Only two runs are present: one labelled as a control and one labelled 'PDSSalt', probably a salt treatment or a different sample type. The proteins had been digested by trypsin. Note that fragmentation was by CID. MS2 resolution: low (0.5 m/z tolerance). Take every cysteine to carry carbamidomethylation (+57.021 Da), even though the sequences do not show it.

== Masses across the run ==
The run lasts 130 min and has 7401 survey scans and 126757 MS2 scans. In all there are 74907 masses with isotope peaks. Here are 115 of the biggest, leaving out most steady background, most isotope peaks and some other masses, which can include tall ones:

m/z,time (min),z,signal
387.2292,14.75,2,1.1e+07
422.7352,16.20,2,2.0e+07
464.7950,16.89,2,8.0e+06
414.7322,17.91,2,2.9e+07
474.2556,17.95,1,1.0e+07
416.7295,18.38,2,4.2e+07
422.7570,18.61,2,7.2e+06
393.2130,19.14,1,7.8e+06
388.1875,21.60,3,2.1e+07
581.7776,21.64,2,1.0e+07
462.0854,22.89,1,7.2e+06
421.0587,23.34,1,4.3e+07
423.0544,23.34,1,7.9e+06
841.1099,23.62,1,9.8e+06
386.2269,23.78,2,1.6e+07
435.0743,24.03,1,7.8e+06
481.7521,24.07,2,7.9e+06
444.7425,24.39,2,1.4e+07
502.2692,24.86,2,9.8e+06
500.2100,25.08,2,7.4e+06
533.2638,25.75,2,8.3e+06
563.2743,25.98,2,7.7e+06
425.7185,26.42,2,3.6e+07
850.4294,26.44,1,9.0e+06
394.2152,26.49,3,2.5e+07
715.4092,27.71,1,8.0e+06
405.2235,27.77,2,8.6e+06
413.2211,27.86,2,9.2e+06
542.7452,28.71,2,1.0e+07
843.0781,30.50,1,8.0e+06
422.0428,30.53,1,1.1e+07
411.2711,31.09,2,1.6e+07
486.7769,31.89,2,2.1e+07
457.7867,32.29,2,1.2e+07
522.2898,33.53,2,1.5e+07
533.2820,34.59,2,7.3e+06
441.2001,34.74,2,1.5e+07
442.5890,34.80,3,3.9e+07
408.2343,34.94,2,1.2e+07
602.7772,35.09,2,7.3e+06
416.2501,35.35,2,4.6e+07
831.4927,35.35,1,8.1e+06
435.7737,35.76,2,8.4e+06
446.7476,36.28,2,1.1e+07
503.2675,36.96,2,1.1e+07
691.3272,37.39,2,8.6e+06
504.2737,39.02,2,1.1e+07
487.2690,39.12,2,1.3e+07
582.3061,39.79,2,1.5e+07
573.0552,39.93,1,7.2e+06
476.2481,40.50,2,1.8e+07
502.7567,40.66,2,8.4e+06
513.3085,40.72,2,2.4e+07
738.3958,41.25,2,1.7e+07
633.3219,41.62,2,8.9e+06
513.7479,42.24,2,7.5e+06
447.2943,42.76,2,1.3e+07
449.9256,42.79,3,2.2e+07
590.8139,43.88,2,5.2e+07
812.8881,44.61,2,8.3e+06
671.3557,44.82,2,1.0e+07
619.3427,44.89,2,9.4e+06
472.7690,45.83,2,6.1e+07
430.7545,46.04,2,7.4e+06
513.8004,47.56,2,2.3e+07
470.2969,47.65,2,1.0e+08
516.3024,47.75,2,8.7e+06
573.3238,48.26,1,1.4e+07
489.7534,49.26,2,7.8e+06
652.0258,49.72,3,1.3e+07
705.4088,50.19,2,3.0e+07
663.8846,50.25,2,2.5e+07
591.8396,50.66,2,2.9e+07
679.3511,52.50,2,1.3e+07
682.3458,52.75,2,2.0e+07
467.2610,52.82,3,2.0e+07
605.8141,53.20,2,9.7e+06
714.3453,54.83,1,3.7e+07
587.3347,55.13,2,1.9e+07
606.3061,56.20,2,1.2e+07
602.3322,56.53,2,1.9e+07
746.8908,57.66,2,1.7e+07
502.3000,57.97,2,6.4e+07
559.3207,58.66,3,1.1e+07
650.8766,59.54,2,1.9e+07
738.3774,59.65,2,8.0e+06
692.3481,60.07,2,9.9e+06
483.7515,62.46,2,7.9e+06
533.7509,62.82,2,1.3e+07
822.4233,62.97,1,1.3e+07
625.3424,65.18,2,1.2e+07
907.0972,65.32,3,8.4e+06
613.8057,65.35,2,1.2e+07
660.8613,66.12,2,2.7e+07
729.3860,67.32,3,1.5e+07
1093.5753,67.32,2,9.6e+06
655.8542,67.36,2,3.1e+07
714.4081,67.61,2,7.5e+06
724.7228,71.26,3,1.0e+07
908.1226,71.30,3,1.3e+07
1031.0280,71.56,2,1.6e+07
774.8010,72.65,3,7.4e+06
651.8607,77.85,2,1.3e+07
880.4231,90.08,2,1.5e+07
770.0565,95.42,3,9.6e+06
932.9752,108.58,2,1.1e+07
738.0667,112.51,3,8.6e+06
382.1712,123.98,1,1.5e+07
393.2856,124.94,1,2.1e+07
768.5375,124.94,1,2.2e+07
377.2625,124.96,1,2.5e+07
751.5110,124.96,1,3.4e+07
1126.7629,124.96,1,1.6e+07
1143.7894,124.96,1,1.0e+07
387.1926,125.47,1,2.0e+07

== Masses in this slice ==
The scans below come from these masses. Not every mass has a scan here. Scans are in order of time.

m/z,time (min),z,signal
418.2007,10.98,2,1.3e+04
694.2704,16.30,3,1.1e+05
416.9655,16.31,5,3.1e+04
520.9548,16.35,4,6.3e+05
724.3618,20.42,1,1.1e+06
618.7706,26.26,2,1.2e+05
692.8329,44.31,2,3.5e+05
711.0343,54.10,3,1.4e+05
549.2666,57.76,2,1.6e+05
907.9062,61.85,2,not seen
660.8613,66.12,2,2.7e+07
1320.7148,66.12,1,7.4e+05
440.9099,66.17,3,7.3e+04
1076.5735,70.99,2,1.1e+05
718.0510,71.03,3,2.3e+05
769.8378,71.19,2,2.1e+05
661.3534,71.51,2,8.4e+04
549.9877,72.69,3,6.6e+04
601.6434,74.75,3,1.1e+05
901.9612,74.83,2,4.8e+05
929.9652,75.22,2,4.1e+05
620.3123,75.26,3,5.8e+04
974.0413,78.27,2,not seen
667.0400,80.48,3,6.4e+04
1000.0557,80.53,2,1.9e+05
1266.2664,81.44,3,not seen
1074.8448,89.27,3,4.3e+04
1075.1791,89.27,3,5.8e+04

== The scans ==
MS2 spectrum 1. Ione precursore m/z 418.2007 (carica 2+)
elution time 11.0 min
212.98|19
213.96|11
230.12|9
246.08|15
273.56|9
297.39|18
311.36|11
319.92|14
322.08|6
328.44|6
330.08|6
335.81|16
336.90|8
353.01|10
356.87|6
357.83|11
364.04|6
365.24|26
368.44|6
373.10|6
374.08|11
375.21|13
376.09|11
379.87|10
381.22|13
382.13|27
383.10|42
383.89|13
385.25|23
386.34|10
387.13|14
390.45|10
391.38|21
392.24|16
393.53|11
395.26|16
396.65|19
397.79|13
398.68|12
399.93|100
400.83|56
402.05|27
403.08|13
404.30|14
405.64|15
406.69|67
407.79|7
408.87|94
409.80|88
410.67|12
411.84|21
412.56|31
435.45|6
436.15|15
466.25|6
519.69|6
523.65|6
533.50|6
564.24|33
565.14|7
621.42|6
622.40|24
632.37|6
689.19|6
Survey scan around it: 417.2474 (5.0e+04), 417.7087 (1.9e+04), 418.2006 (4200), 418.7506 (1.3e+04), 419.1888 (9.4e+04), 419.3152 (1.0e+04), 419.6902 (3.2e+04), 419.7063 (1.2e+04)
Peptide matches: unknown

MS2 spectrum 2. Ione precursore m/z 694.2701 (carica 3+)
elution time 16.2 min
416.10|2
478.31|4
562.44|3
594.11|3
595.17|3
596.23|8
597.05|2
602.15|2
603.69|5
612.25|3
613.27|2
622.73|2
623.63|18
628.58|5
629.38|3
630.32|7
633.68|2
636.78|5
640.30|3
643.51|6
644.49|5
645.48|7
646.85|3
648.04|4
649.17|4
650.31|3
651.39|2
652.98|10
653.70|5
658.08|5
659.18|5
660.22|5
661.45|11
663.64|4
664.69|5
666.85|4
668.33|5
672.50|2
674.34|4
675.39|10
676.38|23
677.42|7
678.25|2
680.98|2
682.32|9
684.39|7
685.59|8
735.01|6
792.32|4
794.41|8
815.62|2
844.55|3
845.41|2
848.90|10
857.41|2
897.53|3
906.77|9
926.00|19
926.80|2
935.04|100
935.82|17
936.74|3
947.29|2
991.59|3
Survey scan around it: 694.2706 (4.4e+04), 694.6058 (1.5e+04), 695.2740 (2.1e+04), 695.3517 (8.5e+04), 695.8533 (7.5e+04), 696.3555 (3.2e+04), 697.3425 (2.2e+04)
Peptide matches:
- VIGDGGNPDGHDDDDDGHHH: fairly confident
Fragment annotation: {"935.04": "y18²⁺", "926.00": "y18-H2O²⁺", "623.63": "y18³⁺", "661.45": "y19³⁺", "848.90": "y16²⁺", "682.32": "a8", "906.77": "y17²⁺", "596.23": "b7-NH3", "947.29": "y8", "597.05": "b7-NH3 isotope", "602.15": "y5"}

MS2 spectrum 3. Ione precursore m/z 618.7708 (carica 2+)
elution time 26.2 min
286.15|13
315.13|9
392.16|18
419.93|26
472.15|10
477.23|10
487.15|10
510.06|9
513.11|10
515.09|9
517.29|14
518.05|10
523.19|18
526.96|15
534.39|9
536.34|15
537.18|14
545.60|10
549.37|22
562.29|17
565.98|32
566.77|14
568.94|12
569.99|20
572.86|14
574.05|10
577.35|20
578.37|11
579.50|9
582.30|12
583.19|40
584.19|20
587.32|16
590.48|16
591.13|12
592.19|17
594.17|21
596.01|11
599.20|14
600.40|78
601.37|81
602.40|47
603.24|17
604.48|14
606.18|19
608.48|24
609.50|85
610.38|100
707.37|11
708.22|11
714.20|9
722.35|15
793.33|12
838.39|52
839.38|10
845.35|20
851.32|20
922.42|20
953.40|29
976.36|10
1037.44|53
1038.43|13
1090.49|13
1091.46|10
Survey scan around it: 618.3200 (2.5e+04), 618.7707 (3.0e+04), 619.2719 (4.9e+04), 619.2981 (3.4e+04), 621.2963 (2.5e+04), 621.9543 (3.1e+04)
Peptide matches:
- AQDAEQAMMNK: confident
Fragment annotation: {"609.50": "prec-H2O²⁺", "1037.44": "y9", "583.19": "y10²⁺", "594.17": "y5", "851.32": "y7", "845.35": "b8", "922.42": "y8", "392.16": "y3", "523.19": "y4", "722.35": "y6", "1038.43": "y9 isotope", "1090.49": "b10", "1091.46": "b10 isotope", "976.36": "b9", "714.20": "b7", "315.13": "b3", "515.09": "b5"}

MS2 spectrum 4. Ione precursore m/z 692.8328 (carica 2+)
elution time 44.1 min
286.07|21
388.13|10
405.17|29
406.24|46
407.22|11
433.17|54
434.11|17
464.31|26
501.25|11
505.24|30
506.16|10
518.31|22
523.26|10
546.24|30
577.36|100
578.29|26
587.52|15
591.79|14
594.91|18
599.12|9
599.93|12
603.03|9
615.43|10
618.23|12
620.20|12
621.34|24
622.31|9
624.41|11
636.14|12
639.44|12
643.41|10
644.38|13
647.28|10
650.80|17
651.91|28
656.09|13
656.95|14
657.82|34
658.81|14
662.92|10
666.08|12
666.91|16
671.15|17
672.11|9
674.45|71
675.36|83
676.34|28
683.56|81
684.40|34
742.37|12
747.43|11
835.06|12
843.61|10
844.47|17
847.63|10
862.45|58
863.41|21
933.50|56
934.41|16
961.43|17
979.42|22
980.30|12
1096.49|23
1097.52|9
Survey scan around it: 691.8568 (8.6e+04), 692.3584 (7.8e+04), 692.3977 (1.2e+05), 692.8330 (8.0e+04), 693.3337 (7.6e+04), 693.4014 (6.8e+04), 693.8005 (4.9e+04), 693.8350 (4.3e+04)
Peptide matches:
- SGGSYADELVSTAK: confident
Fragment annotation: {"683.56": "prec-H2O²⁺", "862.45": "y8", "933.50": "y9", "406.24": "y4", "505.24": "b6-H2O or y5", "1096.49": "y10", "979.42": "b10", "863.41": "y8 isotope", "844.47": "y8-H2O", "961.43": "b10-H2O", "934.41": "y9 isotope", "618.23": "y6", "980.30": "b10 isotope", "620.20": "b7-H2O", "747.43": "y7", "407.22": "y4 isotope", "523.26": "b6", "1097.52": "y10 isotope"}

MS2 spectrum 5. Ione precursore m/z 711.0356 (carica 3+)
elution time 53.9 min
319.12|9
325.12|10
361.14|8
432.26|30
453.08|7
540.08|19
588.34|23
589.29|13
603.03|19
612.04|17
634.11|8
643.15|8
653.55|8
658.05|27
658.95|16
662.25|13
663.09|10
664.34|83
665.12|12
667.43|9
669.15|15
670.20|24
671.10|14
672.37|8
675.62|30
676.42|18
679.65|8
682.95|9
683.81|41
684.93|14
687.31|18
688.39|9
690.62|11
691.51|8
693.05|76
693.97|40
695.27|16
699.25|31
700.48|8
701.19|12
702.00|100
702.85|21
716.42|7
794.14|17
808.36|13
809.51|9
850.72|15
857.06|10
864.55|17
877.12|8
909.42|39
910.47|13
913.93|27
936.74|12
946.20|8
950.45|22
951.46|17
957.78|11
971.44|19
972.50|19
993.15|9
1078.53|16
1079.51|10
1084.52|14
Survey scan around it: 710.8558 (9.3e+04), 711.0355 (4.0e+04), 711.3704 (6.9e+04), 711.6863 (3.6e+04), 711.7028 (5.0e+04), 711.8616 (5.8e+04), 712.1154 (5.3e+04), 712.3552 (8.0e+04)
Peptide matches:
- IKPDPDAGTITITDSGIGMTK: fairly confident
Fragment annotation: {"693.05": "y7", "693.97": "y7 isotope", "909.42": "y9", "794.14": "b8", "612.04": "b12²⁺", "669.15": "y13²⁺", "910.47": "y9 isotope", "662.25": "b13²⁺", "808.36": "y8", "993.15": "b20²⁺", "361.14": "y3-H2O"}

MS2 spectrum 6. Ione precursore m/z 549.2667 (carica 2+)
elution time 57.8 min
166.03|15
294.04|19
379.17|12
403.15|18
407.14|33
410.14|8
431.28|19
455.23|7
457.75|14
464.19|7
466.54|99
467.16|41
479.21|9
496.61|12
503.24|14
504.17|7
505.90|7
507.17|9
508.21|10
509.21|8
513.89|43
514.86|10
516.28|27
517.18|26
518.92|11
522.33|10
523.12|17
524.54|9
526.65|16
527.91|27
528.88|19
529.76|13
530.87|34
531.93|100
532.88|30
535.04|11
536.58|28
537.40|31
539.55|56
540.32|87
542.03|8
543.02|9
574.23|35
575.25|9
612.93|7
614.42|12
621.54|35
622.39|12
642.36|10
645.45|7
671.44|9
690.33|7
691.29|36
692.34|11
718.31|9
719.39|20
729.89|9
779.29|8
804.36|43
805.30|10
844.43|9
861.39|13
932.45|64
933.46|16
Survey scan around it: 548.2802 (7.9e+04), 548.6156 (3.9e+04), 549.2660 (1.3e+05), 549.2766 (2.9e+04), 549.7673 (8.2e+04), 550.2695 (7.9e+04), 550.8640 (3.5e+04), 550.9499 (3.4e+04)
Peptide matches:
- QYSPSQIGAF: confident
Fragment annotation: {"540.32": "prec-H2O²⁺", "932.45": "b9", "804.36": "b7", "691.29": "b6", "407.14": "y4", "719.39": "y7", "294.04": "y3", "933.46": "b9 isotope", "166.03": "y1", "861.39": "b8", "379.17": "b3", "692.34": "b6 isotope", "805.30": "b7 isotope", "844.43": "b8-NH3"}

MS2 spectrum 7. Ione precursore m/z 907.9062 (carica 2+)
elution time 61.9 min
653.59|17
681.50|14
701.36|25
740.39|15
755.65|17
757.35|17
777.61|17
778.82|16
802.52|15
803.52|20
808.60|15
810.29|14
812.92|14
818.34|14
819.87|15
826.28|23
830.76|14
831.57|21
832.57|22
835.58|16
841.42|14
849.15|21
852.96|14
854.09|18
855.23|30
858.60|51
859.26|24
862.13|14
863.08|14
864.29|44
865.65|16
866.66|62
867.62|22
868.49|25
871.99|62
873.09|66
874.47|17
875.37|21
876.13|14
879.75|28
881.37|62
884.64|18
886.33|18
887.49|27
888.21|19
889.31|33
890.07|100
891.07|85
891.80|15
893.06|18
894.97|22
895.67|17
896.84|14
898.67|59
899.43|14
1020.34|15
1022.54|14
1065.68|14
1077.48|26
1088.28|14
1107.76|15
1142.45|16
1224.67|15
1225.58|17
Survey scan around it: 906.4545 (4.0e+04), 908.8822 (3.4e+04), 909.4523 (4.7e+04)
Peptide matches:
- NSATSEFGGVYYFSER at M+1: tentative
Fragment annotation: {"898.67": "prec-H2O²⁺", "864.29": "y6", "1077.48": "y9", "701.36": "y5", "1020.34": "y8", "1224.67": "y10"}

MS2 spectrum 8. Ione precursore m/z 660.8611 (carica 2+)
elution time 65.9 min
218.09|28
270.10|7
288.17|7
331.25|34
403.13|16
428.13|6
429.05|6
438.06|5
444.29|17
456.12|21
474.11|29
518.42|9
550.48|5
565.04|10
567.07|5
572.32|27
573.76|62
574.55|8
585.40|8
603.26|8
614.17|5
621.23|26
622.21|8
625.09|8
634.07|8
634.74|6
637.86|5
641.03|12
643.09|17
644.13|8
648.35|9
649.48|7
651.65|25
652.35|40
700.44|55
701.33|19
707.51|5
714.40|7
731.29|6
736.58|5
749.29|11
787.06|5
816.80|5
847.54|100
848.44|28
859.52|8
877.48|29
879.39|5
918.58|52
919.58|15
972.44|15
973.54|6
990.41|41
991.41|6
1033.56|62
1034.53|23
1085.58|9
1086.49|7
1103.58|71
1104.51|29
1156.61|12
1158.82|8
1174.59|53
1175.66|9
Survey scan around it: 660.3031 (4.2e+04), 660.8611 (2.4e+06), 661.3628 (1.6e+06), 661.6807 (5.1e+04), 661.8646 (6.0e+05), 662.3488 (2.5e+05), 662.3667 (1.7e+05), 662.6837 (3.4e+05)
Peptide matches:
- SSLDAFQQILAK: confident
Fragment annotation: {"847.54": "y7", "1103.58": "b10", "1033.56": "y9", "573.76": "y10²⁺", "700.44": "y6", "1174.59": "b11", "918.58": "y8", "990.41": "b9", "331.25": "y3", "1104.51": "b10 isotope", "474.11": "b5", "877.48": "b8", "218.09": "y2", "848.44": "y7 isotope", "572.32": "y5", "621.23": "b6", "651.65": "prec-H2O²⁺", "1034.53": "y9 isotope", "456.12": "b5-H2O", "701.33": "y6 isotope", "444.29": "y4", "403.13": "b4", "972.44": "b9-H2O", "919.58": "y8 isotope", "1156.61": "b11-H2O", "749.29": "b7", "565.04": "y10-H2O²⁺", "1175.66": "b11 isotope", "1085.58": "b10-H2O", "622.21": "b6 isotope", "603.26": "b6-H2O", "859.52": "b8-H2O", "288.17": "b3", "270.10": "b3-H2O", "731.29": "b7-H2O", "991.41": "b9 isotope"}

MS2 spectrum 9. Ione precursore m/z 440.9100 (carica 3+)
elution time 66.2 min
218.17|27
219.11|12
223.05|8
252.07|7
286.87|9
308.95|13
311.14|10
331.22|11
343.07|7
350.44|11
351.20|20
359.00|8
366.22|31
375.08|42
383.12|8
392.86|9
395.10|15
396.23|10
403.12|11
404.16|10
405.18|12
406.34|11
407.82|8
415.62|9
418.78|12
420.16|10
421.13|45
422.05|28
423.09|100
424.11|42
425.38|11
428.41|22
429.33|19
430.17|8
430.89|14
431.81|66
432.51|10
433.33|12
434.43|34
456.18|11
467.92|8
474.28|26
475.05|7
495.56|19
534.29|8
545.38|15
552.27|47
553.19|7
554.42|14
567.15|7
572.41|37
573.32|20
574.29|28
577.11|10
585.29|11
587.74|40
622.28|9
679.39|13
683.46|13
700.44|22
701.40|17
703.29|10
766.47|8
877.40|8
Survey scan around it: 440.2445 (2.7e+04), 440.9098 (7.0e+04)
The same neutral mass as scan 8, at another charge and at about the same time. Shared peaks include that scan's b4, b5, b8, y2, y3, y5 and y6.
Peptide matches:
- SSLDAFQQILAK: confident
Fragment annotation: {"552.27": "b10²⁺", "375.08": "b7²⁺", "587.74": "b11²⁺", "572.41": "y5", "366.22": "b7-H2O²⁺", "218.17": "y2", "474.28": "b5", "700.44": "y6", "554.42": "y5-H2O", "456.18": "b5-H2O", "331.22": "y3", "403.12": "b4", "311.14": "b6²⁺", "286.87": "y5²⁺", "877.40": "b8"}

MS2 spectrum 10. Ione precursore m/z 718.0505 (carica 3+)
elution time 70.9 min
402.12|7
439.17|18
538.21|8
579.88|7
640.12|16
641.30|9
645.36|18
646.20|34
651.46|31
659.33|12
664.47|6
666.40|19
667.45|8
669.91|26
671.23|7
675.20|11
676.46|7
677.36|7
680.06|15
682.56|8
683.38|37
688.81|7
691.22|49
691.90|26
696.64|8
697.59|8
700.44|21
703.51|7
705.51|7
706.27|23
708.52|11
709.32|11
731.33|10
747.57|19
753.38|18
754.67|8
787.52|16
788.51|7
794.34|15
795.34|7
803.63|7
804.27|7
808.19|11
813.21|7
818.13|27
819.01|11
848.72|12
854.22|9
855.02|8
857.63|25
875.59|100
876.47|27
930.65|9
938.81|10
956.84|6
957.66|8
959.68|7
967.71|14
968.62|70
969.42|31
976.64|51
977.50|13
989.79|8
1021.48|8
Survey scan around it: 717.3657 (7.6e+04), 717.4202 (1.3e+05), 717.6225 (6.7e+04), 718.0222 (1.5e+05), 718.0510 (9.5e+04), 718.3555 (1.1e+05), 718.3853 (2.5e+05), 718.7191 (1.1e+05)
Peptide matches:
- VTPTFLQSSGLNLQQVYTR: confident
Fragment annotation: {"976.64": "y17²⁺", "683.38": "y12²⁺", "857.63": "b16²⁺", "747.57": "y13²⁺", "666.40": "y5", "439.17": "y3", "787.52": "b7", "640.12": "y11²⁺", "680.06": "b13²⁺", "794.34": "y6", "659.33": "b6", "808.19": "b15²⁺", "989.79": "b18²⁺", "667.45": "y5 isotope", "1021.48": "y8", "538.21": "y4", "795.34": "y6 isotope", "788.51": "b7 isotope", "804.27": "y14²⁺"}

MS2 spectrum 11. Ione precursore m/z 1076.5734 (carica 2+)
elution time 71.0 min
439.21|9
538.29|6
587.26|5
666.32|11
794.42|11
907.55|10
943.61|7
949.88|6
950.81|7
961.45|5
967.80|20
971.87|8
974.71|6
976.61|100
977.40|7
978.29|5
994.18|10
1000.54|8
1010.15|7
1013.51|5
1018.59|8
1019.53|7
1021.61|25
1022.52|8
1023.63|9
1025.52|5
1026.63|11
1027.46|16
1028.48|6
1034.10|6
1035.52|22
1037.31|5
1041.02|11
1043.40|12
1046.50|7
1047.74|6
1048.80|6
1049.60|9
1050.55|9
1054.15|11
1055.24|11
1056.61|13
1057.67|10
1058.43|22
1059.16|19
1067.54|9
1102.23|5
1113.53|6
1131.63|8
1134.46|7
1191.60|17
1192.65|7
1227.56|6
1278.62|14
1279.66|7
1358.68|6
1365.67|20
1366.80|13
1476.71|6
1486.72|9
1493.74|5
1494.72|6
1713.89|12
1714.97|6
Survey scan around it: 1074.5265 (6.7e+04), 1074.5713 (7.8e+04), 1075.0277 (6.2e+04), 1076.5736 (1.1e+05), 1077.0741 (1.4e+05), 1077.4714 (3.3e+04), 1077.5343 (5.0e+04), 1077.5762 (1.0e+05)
Same neutral mass as scan 10, in a different charge state and at about the same time. The peaks in common include that scan's y3, y4, y5, y6, y8 and y17²⁺.
Peptide matches:
- VTPTFLQSSGLNLQQVYTR: confident
Fragment annotation: {"976.61": "y17²⁺", "1021.61": "y8", "1365.67": "y12", "1191.60": "y10", "1278.62": "y11", "1366.80": "y12 isotope", "1713.89": "b16", "666.32": "y5", "794.42": "y6", "907.55": "y7", "439.21": "y3", "1067.54": "prec-H2O²⁺", "1486.72": "b14", "1022.52": "y8 isotope", "1000.54": "b10-H2O", "1018.59": "b10", "1131.63": "b11", "1279.66": "y11 isotope", "1192.65": "y10 isotope", "1134.46": "y9", "1714.97": "b16 isotope", "1113.53": "b11-H2O", "1494.72": "y13 isotope", "1476.71": "y13-NH3", "1227.56": "b12-H2O", "538.29": "y4", "1358.68": "b13", "1493.74": "y13", "961.45": "b9", "587.26": "y10-H2O²⁺"}

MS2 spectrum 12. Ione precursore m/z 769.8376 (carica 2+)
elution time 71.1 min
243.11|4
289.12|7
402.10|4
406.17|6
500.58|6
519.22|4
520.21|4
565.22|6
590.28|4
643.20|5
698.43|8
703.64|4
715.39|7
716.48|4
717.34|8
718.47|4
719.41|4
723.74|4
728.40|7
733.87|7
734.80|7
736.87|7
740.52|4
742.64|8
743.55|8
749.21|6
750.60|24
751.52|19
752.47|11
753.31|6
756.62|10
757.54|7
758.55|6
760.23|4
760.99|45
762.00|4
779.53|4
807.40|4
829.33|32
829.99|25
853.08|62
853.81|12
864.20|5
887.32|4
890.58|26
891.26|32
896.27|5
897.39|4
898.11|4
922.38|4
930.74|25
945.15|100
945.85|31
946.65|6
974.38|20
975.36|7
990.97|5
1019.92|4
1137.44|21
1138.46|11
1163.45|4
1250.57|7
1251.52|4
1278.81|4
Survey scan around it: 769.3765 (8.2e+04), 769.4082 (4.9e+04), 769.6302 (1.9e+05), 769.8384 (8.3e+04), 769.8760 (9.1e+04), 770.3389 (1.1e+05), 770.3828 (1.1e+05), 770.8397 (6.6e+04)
Peptide matches:
- CGALYSMLDSMYK: fairly confident
Fragment annotation: {"760.99": "prec-H2O²⁺", "1137.44": "y9", "974.38": "y8", "1138.46": "y9 isotope", "756.62": "y6", "1250.57": "y10", "289.12": "b3", "975.36": "y8 isotope", "565.22": "b5", "643.20": "y5", "896.27": "b8", "402.10": "b4", "1251.52": "y10 isotope", "887.32": "y7"}

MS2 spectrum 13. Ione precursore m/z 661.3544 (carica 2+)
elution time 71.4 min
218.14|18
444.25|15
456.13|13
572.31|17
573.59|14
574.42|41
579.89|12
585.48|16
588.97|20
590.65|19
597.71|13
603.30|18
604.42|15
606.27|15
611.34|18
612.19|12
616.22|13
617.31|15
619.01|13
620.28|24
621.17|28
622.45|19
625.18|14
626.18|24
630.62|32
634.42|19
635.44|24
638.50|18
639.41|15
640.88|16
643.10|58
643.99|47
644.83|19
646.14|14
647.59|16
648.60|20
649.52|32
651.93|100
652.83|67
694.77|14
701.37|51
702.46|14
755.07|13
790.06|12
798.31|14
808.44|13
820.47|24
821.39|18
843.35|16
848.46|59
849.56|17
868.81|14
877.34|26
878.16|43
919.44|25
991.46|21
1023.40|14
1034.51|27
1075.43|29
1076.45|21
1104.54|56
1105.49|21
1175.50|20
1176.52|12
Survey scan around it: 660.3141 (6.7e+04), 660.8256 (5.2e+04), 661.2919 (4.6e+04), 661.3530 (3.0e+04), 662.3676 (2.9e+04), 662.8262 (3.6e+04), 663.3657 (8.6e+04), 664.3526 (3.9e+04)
Relative to scan 8, the neutral mass is about 0.99 Da heavier. The peaks in common include scan 8's b6, y2, y4 and y5.
Peptide matches:
- SSLDAFQ[+0.9840]QILAK: leaning
- SSLDAFQQ[+0.9840]ILAK: doubtful
Fragment annotation (best match): {"651.93": "prec-H2O²⁺", "848.46": "y7", "1104.54": "b10", "701.37": "y6", "574.42": "y10²⁺", "621.17": "b6", "1034.51": "y9", "919.44": "y8", "991.46": "b9", "1105.49": "b10 isotope", "1175.50": "b11", "603.30": "b6-H2O", "218.14": "y2", "849.56": "y7 isotope", "572.31": "y5", "444.25": "y4", "702.46": "y6 isotope", "456.13": "b5-H2O", "1176.52": "b11 isotope"}

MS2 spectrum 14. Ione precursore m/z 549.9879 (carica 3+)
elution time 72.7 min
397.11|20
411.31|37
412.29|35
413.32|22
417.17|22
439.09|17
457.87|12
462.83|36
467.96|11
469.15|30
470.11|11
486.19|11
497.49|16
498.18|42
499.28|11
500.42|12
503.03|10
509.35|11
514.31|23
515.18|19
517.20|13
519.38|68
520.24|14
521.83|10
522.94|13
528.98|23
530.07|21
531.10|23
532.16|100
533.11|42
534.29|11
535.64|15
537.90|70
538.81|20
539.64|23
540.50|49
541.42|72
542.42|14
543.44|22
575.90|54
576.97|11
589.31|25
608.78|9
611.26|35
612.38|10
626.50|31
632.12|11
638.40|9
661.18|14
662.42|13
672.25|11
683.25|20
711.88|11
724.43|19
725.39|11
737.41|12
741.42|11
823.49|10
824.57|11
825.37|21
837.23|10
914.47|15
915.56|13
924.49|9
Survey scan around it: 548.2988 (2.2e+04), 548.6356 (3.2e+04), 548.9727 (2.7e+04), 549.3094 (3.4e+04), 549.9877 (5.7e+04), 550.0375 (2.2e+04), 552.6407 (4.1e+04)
Peptide matches:
- RVVMPLEVILTSYK: confident
Fragment annotation: {"519.38": "b9²⁺", "575.90": "b10²⁺", "498.18": "y4", "462.83": "b8²⁺", "611.26": "y5", "626.50": "b11²⁺", "825.37": "b7", "397.11": "y3", "724.43": "y6", "486.19": "b4", "499.28": "y4 isotope", "725.39": "y6 isotope", "823.49": "y7", "612.38": "y5 isotope", "924.49": "b8"}

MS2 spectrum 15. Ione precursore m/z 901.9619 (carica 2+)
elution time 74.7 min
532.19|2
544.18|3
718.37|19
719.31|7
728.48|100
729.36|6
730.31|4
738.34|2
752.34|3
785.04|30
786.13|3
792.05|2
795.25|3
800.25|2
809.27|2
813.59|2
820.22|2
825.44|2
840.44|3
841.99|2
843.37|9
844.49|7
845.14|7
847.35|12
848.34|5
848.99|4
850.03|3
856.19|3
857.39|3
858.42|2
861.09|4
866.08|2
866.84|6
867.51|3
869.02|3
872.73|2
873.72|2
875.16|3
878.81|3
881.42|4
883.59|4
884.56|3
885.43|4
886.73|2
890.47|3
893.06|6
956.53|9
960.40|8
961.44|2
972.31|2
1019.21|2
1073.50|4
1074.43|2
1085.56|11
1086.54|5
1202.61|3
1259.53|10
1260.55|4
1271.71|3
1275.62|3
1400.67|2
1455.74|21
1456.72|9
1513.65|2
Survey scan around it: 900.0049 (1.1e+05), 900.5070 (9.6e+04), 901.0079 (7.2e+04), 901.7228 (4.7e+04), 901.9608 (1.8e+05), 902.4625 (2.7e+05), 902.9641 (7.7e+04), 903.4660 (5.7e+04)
Peptide matches:
- AYLPVGELLEGEEIDR: confident
Fragment annotation: {"728.48": "y13²⁺", "785.04": "y14²⁺", "1455.74": "y13", "718.37": "y6", "847.35": "y7", "1085.56": "b10", "1259.53": "y11", "1456.72": "y13 isotope", "843.37": "b8", "956.53": "b9", "960.40": "y8", "719.31": "y6 isotope", "893.06": "prec-H2O²⁺", "848.34": "y7 isotope", "1086.54": "b10 isotope", "1260.55": "y11 isotope", "1073.50": "y9", "730.31": "b7", "1202.61": "y10", "1271.71": "b12", "544.18": "b5", "961.44": "y8 isotope", "1074.43": "y9 isotope", "1513.65": "b14", "1400.67": "b13", "532.19": "y4", "825.44": "b8-H2O"}

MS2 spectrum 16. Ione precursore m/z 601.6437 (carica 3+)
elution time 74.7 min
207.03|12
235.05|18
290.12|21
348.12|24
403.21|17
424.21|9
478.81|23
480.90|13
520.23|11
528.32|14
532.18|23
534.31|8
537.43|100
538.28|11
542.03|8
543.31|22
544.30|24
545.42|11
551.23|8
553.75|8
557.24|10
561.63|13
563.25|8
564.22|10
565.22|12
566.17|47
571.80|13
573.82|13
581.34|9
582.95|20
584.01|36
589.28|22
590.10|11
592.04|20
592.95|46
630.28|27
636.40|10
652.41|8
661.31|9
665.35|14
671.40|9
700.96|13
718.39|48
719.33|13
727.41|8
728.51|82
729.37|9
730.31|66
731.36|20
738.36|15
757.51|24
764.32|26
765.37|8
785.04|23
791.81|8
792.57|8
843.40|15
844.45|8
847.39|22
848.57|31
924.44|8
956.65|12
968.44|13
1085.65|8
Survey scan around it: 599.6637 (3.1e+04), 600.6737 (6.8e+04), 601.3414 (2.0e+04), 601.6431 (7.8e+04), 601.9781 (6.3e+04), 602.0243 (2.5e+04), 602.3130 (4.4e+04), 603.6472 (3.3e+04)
The same neutral mass as scan 15, in a different charge state and at about the same time. The peaks in common include that scan's b8, b9, b10, y4, y6, y7, y13²⁺ and y14²⁺.
Peptide matches:
- AYLPVGELLEGEEIDR: confident
Fragment annotation: {"537.43": "y9²⁺", "728.51": "y13²⁺", "730.31": "b7", "718.39": "y6", "592.95": "y10-H2O²⁺", "630.28": "y11²⁺", "348.12": "b3", "544.30": "b5", "757.51": "b14²⁺", "478.81": "b9²⁺", "532.18": "y4", "785.04": "y14²⁺", "543.31": "b10²⁺", "847.39": "y7", "290.12": "y2", "731.36": "b7 isotope", "235.05": "b2", "403.21": "y3", "843.40": "b8", "700.96": "b13²⁺", "719.33": "y6 isotope", "480.90": "y8²⁺", "571.80": "b11²⁺", "956.65": "b9", "207.03": "a2", "545.42": "b5 isotope", "636.40": "b12²⁺", "424.21": "y7²⁺", "661.31": "y5", "1085.65": "b10", "534.31": "b10-H2O²⁺", "844.45": "b8 isotope"}

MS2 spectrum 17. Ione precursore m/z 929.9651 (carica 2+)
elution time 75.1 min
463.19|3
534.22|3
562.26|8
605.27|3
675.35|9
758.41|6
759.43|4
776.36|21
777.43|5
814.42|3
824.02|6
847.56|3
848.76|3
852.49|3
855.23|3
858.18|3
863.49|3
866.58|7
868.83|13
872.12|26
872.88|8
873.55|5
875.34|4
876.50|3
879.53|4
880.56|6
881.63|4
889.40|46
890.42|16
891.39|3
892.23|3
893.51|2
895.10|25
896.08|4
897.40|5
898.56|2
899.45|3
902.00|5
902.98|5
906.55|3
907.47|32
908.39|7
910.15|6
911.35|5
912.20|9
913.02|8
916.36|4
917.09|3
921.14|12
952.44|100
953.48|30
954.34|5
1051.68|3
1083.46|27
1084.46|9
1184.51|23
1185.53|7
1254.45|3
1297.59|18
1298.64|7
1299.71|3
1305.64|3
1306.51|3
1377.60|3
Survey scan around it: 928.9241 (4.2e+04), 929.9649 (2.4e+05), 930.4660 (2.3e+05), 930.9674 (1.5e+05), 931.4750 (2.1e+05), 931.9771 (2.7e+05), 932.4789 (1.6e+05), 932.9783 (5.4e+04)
Peptide matches:
- GYELVLTMPSYTSLER: fairly confident
Fragment annotation: {"952.44": "y8", "889.40": "b8-H2O", "907.47": "b8", "953.48": "y8 isotope", "1083.46": "y9", "1184.51": "y10", "776.36": "b7", "1297.59": "y11", "890.42": "b8-H2O isotope", "921.14": "prec-H2O²⁺", "1084.46": "y9 isotope", "675.35": "b6", "562.26": "b5", "1185.53": "y10 isotope", "908.39": "b8 isotope", "1298.64": "y11 isotope", "758.41": "b7-H2O", "777.43": "b7 isotope", "759.43": "b7-H2O isotope", "605.27": "y5", "463.19": "b4", "534.22": "a5", "855.23": "y7"}

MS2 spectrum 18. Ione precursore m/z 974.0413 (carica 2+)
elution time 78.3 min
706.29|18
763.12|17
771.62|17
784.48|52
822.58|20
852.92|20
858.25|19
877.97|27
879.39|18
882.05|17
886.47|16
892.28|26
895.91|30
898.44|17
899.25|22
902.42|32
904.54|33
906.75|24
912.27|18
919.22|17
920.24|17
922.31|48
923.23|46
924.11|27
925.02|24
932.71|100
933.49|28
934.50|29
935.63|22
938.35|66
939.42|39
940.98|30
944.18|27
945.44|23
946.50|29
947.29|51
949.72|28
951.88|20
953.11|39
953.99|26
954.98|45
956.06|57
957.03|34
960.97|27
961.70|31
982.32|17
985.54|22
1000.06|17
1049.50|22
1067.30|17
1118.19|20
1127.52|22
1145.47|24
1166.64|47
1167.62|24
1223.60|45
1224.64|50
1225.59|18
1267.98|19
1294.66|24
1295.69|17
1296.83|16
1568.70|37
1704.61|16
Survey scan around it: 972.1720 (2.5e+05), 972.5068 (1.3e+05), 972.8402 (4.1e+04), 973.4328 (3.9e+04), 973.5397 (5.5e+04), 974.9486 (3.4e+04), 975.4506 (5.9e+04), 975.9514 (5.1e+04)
Peptide matches:
- GVYNFAAGPATLPLSVLQK at M+1: leaning
Fragment annotation: {"784.48": "y7", "1166.64": "y11", "1223.60": "y12", "1294.66": "y13", "1167.62": "y11 isotope", "1145.47": "b12-NH3", "1049.50": "b11", "706.29": "b7-NH3", "1295.69": "y13 isotope"}

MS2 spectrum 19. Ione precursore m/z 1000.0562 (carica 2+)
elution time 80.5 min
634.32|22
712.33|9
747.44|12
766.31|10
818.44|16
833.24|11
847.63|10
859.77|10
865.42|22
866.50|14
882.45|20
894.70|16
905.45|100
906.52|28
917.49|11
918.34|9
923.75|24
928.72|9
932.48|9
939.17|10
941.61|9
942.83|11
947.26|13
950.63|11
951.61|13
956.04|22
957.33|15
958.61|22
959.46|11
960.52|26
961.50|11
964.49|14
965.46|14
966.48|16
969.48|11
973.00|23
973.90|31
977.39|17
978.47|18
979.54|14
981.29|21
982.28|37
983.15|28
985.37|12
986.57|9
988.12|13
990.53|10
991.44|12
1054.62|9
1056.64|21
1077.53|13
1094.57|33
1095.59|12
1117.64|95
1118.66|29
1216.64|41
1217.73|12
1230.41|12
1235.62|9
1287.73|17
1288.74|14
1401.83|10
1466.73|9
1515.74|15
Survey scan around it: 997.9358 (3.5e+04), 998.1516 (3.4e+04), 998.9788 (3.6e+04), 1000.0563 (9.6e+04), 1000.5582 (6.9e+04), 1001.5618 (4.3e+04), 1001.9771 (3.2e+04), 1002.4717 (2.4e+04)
Peptide matches:
- LQELNNAVLVSALTGDLTK: confident
Fragment annotation: {"905.45": "y9", "1117.64": "y11", "1216.64": "y12", "1094.57": "b10", "1118.66": "y11 isotope", "906.52": "y9 isotope", "865.42": "b8-NH3", "634.32": "y6", "882.45": "b8", "978.47": "b9-NH3", "1287.73": "y13", "818.44": "y8", "1515.74": "y15", "979.54": "b9-NH3 isotope", "866.50": "b8-NH3 isotope", "1288.74": "y13 isotope", "1077.53": "b10-NH3", "1217.73": "y12 isotope", "747.44": "y7", "1095.59": "b10 isotope", "766.31": "b7-NH3", "1401.83": "y14", "712.33": "b6", "1235.62": "b12-NH3", "1466.73": "b14"}

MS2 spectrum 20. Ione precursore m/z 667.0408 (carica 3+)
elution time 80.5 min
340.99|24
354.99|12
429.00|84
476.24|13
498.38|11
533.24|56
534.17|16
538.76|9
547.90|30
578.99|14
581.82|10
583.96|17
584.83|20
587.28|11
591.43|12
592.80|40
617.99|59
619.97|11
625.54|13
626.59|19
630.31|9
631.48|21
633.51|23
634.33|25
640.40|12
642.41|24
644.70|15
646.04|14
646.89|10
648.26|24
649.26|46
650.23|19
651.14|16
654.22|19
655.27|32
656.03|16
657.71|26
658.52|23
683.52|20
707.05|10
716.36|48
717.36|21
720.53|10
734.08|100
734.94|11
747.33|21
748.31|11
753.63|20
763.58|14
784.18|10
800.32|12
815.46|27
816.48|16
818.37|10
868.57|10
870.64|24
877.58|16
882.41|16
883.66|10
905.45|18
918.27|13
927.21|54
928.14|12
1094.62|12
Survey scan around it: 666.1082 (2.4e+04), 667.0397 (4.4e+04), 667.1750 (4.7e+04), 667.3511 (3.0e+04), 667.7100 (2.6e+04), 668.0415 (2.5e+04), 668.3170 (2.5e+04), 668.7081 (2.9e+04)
The same neutral mass as scan 19, in a different charge state and at about the same time. The peaks in common include scan 19's b8, b10, y6, y7, y8 and y9.
Peptide matches:
- LQELNNAVLVSALTGDLTK: fairly confident
Fragment annotation: {"734.08": "b14²⁺", "617.99": "b12-H2O²⁺", "533.24": "y5", "927.21": "b18²⁺", "547.90": "b10²⁺", "634.33": "y6", "747.33": "y7", "683.52": "b13²⁺", "905.45": "y9", "882.41": "b8", "534.17": "y5 isotope", "476.24": "y4", "591.43": "b11²⁺", "1094.62": "b10", "748.31": "y7 isotope", "498.38": "b9²⁺", "818.37": "y8"}

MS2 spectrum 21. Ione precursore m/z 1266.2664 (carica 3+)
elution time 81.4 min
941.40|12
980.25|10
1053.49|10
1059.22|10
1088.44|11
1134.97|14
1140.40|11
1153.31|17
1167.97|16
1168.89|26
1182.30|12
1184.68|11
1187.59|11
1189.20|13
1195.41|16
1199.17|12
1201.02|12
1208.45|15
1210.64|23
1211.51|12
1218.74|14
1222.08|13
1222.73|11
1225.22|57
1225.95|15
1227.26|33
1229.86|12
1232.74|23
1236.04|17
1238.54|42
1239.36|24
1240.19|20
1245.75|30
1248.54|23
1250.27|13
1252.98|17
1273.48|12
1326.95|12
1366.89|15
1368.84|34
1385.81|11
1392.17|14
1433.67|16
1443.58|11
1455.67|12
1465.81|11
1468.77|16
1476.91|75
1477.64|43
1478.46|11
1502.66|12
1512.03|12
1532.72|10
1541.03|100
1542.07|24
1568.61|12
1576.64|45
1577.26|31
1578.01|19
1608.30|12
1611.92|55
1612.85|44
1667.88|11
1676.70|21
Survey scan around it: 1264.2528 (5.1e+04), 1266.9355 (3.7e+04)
Peptide matches: no reliable match

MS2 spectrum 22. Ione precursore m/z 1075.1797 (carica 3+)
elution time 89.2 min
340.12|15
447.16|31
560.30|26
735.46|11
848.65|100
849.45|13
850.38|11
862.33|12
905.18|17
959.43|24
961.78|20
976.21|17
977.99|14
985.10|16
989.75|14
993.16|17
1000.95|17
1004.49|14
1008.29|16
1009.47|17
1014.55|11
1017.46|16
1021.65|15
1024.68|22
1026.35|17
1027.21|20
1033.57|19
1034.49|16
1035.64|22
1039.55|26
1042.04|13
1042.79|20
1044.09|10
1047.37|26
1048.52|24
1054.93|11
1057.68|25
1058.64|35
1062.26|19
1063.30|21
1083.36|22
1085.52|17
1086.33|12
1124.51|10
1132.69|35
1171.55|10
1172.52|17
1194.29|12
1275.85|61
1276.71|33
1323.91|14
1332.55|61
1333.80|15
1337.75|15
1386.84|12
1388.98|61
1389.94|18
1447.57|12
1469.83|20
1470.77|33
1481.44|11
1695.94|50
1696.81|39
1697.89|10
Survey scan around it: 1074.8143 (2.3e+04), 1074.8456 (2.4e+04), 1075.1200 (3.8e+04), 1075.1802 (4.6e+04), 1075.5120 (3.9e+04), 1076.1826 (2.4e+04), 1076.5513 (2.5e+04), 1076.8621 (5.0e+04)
Peptide matches:
- LPFTAESDFYSQEATSENFVSQAILGNTR at M+1: fairly confident
Fragment annotation: {"1332.55": "b24²⁺", "1388.98": "b25²⁺", "1275.85": "b23²⁺", "1132.69": "b20²⁺", "1058.64": "y10", "447.16": "y4", "560.30": "y5", "959.43": "y9", "1083.36": "b19²⁺", "1026.35": "y19²⁺", "1009.47": "b18²⁺", "1008.29": "b9", "340.12": "b3-H2O", "1171.55": "b10"}

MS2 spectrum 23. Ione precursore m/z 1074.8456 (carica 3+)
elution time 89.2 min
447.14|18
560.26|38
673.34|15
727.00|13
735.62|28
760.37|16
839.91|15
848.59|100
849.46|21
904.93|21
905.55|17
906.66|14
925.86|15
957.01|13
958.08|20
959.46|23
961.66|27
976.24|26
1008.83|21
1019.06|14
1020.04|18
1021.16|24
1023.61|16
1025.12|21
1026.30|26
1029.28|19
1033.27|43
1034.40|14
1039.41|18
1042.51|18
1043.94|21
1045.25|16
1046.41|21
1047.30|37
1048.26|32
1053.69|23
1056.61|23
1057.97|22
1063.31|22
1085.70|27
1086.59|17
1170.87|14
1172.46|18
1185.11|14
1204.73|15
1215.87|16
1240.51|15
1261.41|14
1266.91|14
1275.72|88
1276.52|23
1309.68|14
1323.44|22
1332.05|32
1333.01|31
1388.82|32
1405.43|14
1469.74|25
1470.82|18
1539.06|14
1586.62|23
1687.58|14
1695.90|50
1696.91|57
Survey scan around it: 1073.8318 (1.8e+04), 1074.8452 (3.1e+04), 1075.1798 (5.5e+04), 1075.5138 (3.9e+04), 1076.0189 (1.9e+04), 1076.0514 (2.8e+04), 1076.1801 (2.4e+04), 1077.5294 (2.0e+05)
Peptide matches:
- LPFTAESDFYSQEATSENFVSQAILGNTR: fairly confident
Fragment annotation: {"1275.72": "b23²⁺", "560.26": "y5", "1388.82": "b25²⁺", "1332.05": "b24²⁺", "959.46": "y9", "1586.62": "b14", "447.14": "y4", "1240.51": "b11-H2O or b22²⁺", "673.34": "y6", "1687.58": "b15"}

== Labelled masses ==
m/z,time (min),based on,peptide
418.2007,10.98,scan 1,no label
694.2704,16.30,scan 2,VIGDGGNPDGHDDDDDGHHH
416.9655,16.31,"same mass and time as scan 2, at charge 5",VIGDGGNPDGHDDDDDGHHH
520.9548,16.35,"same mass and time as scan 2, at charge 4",VIGDGGNPDGHDDDDDGHHH
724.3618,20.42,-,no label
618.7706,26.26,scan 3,AQDAEQAMMNK
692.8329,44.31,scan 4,SGGSYADELVSTAK
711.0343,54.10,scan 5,IKPDPDAGTITITDSGIGMTK
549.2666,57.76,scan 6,QYSPSQIGAF
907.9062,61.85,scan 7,NSATSEFGGVYYFSER at M+1 (uncertain)
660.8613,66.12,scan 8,SSLDAFQQILAK
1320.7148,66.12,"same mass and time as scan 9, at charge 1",SSLDAFQQILAK
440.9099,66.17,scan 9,SSLDAFQQILAK
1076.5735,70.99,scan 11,VTPTFLQSSGLNLQQVYTR
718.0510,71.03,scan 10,VTPTFLQSSGLNLQQVYTR
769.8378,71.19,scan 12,CGALYSMLDSMYK
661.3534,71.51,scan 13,SSLDAFQ[+0.9840]QILAK (site uncertain)
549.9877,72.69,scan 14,RVVMPLEVILTSYK
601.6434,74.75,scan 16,AYLPVGELLEGEEIDR
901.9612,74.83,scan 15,AYLPVGELLEGEEIDR
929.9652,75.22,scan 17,GYELVLTMPSYTSLER
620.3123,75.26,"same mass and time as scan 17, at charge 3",GYELVLTMPSYTSLER
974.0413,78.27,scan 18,GVYNFAAGPATLPLSVLQK at M+1 (uncertain)
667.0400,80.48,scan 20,LQELNNAVLVSALTGDLTK
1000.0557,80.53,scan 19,LQELNNAVLVSALTGDLTK
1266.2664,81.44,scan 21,no label
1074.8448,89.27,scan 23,LPFTAESDFYSQEATSENFVSQAILGNTR
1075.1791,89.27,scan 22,LPFTAESDFYSQEATSENFVSQAILGNTR at M+1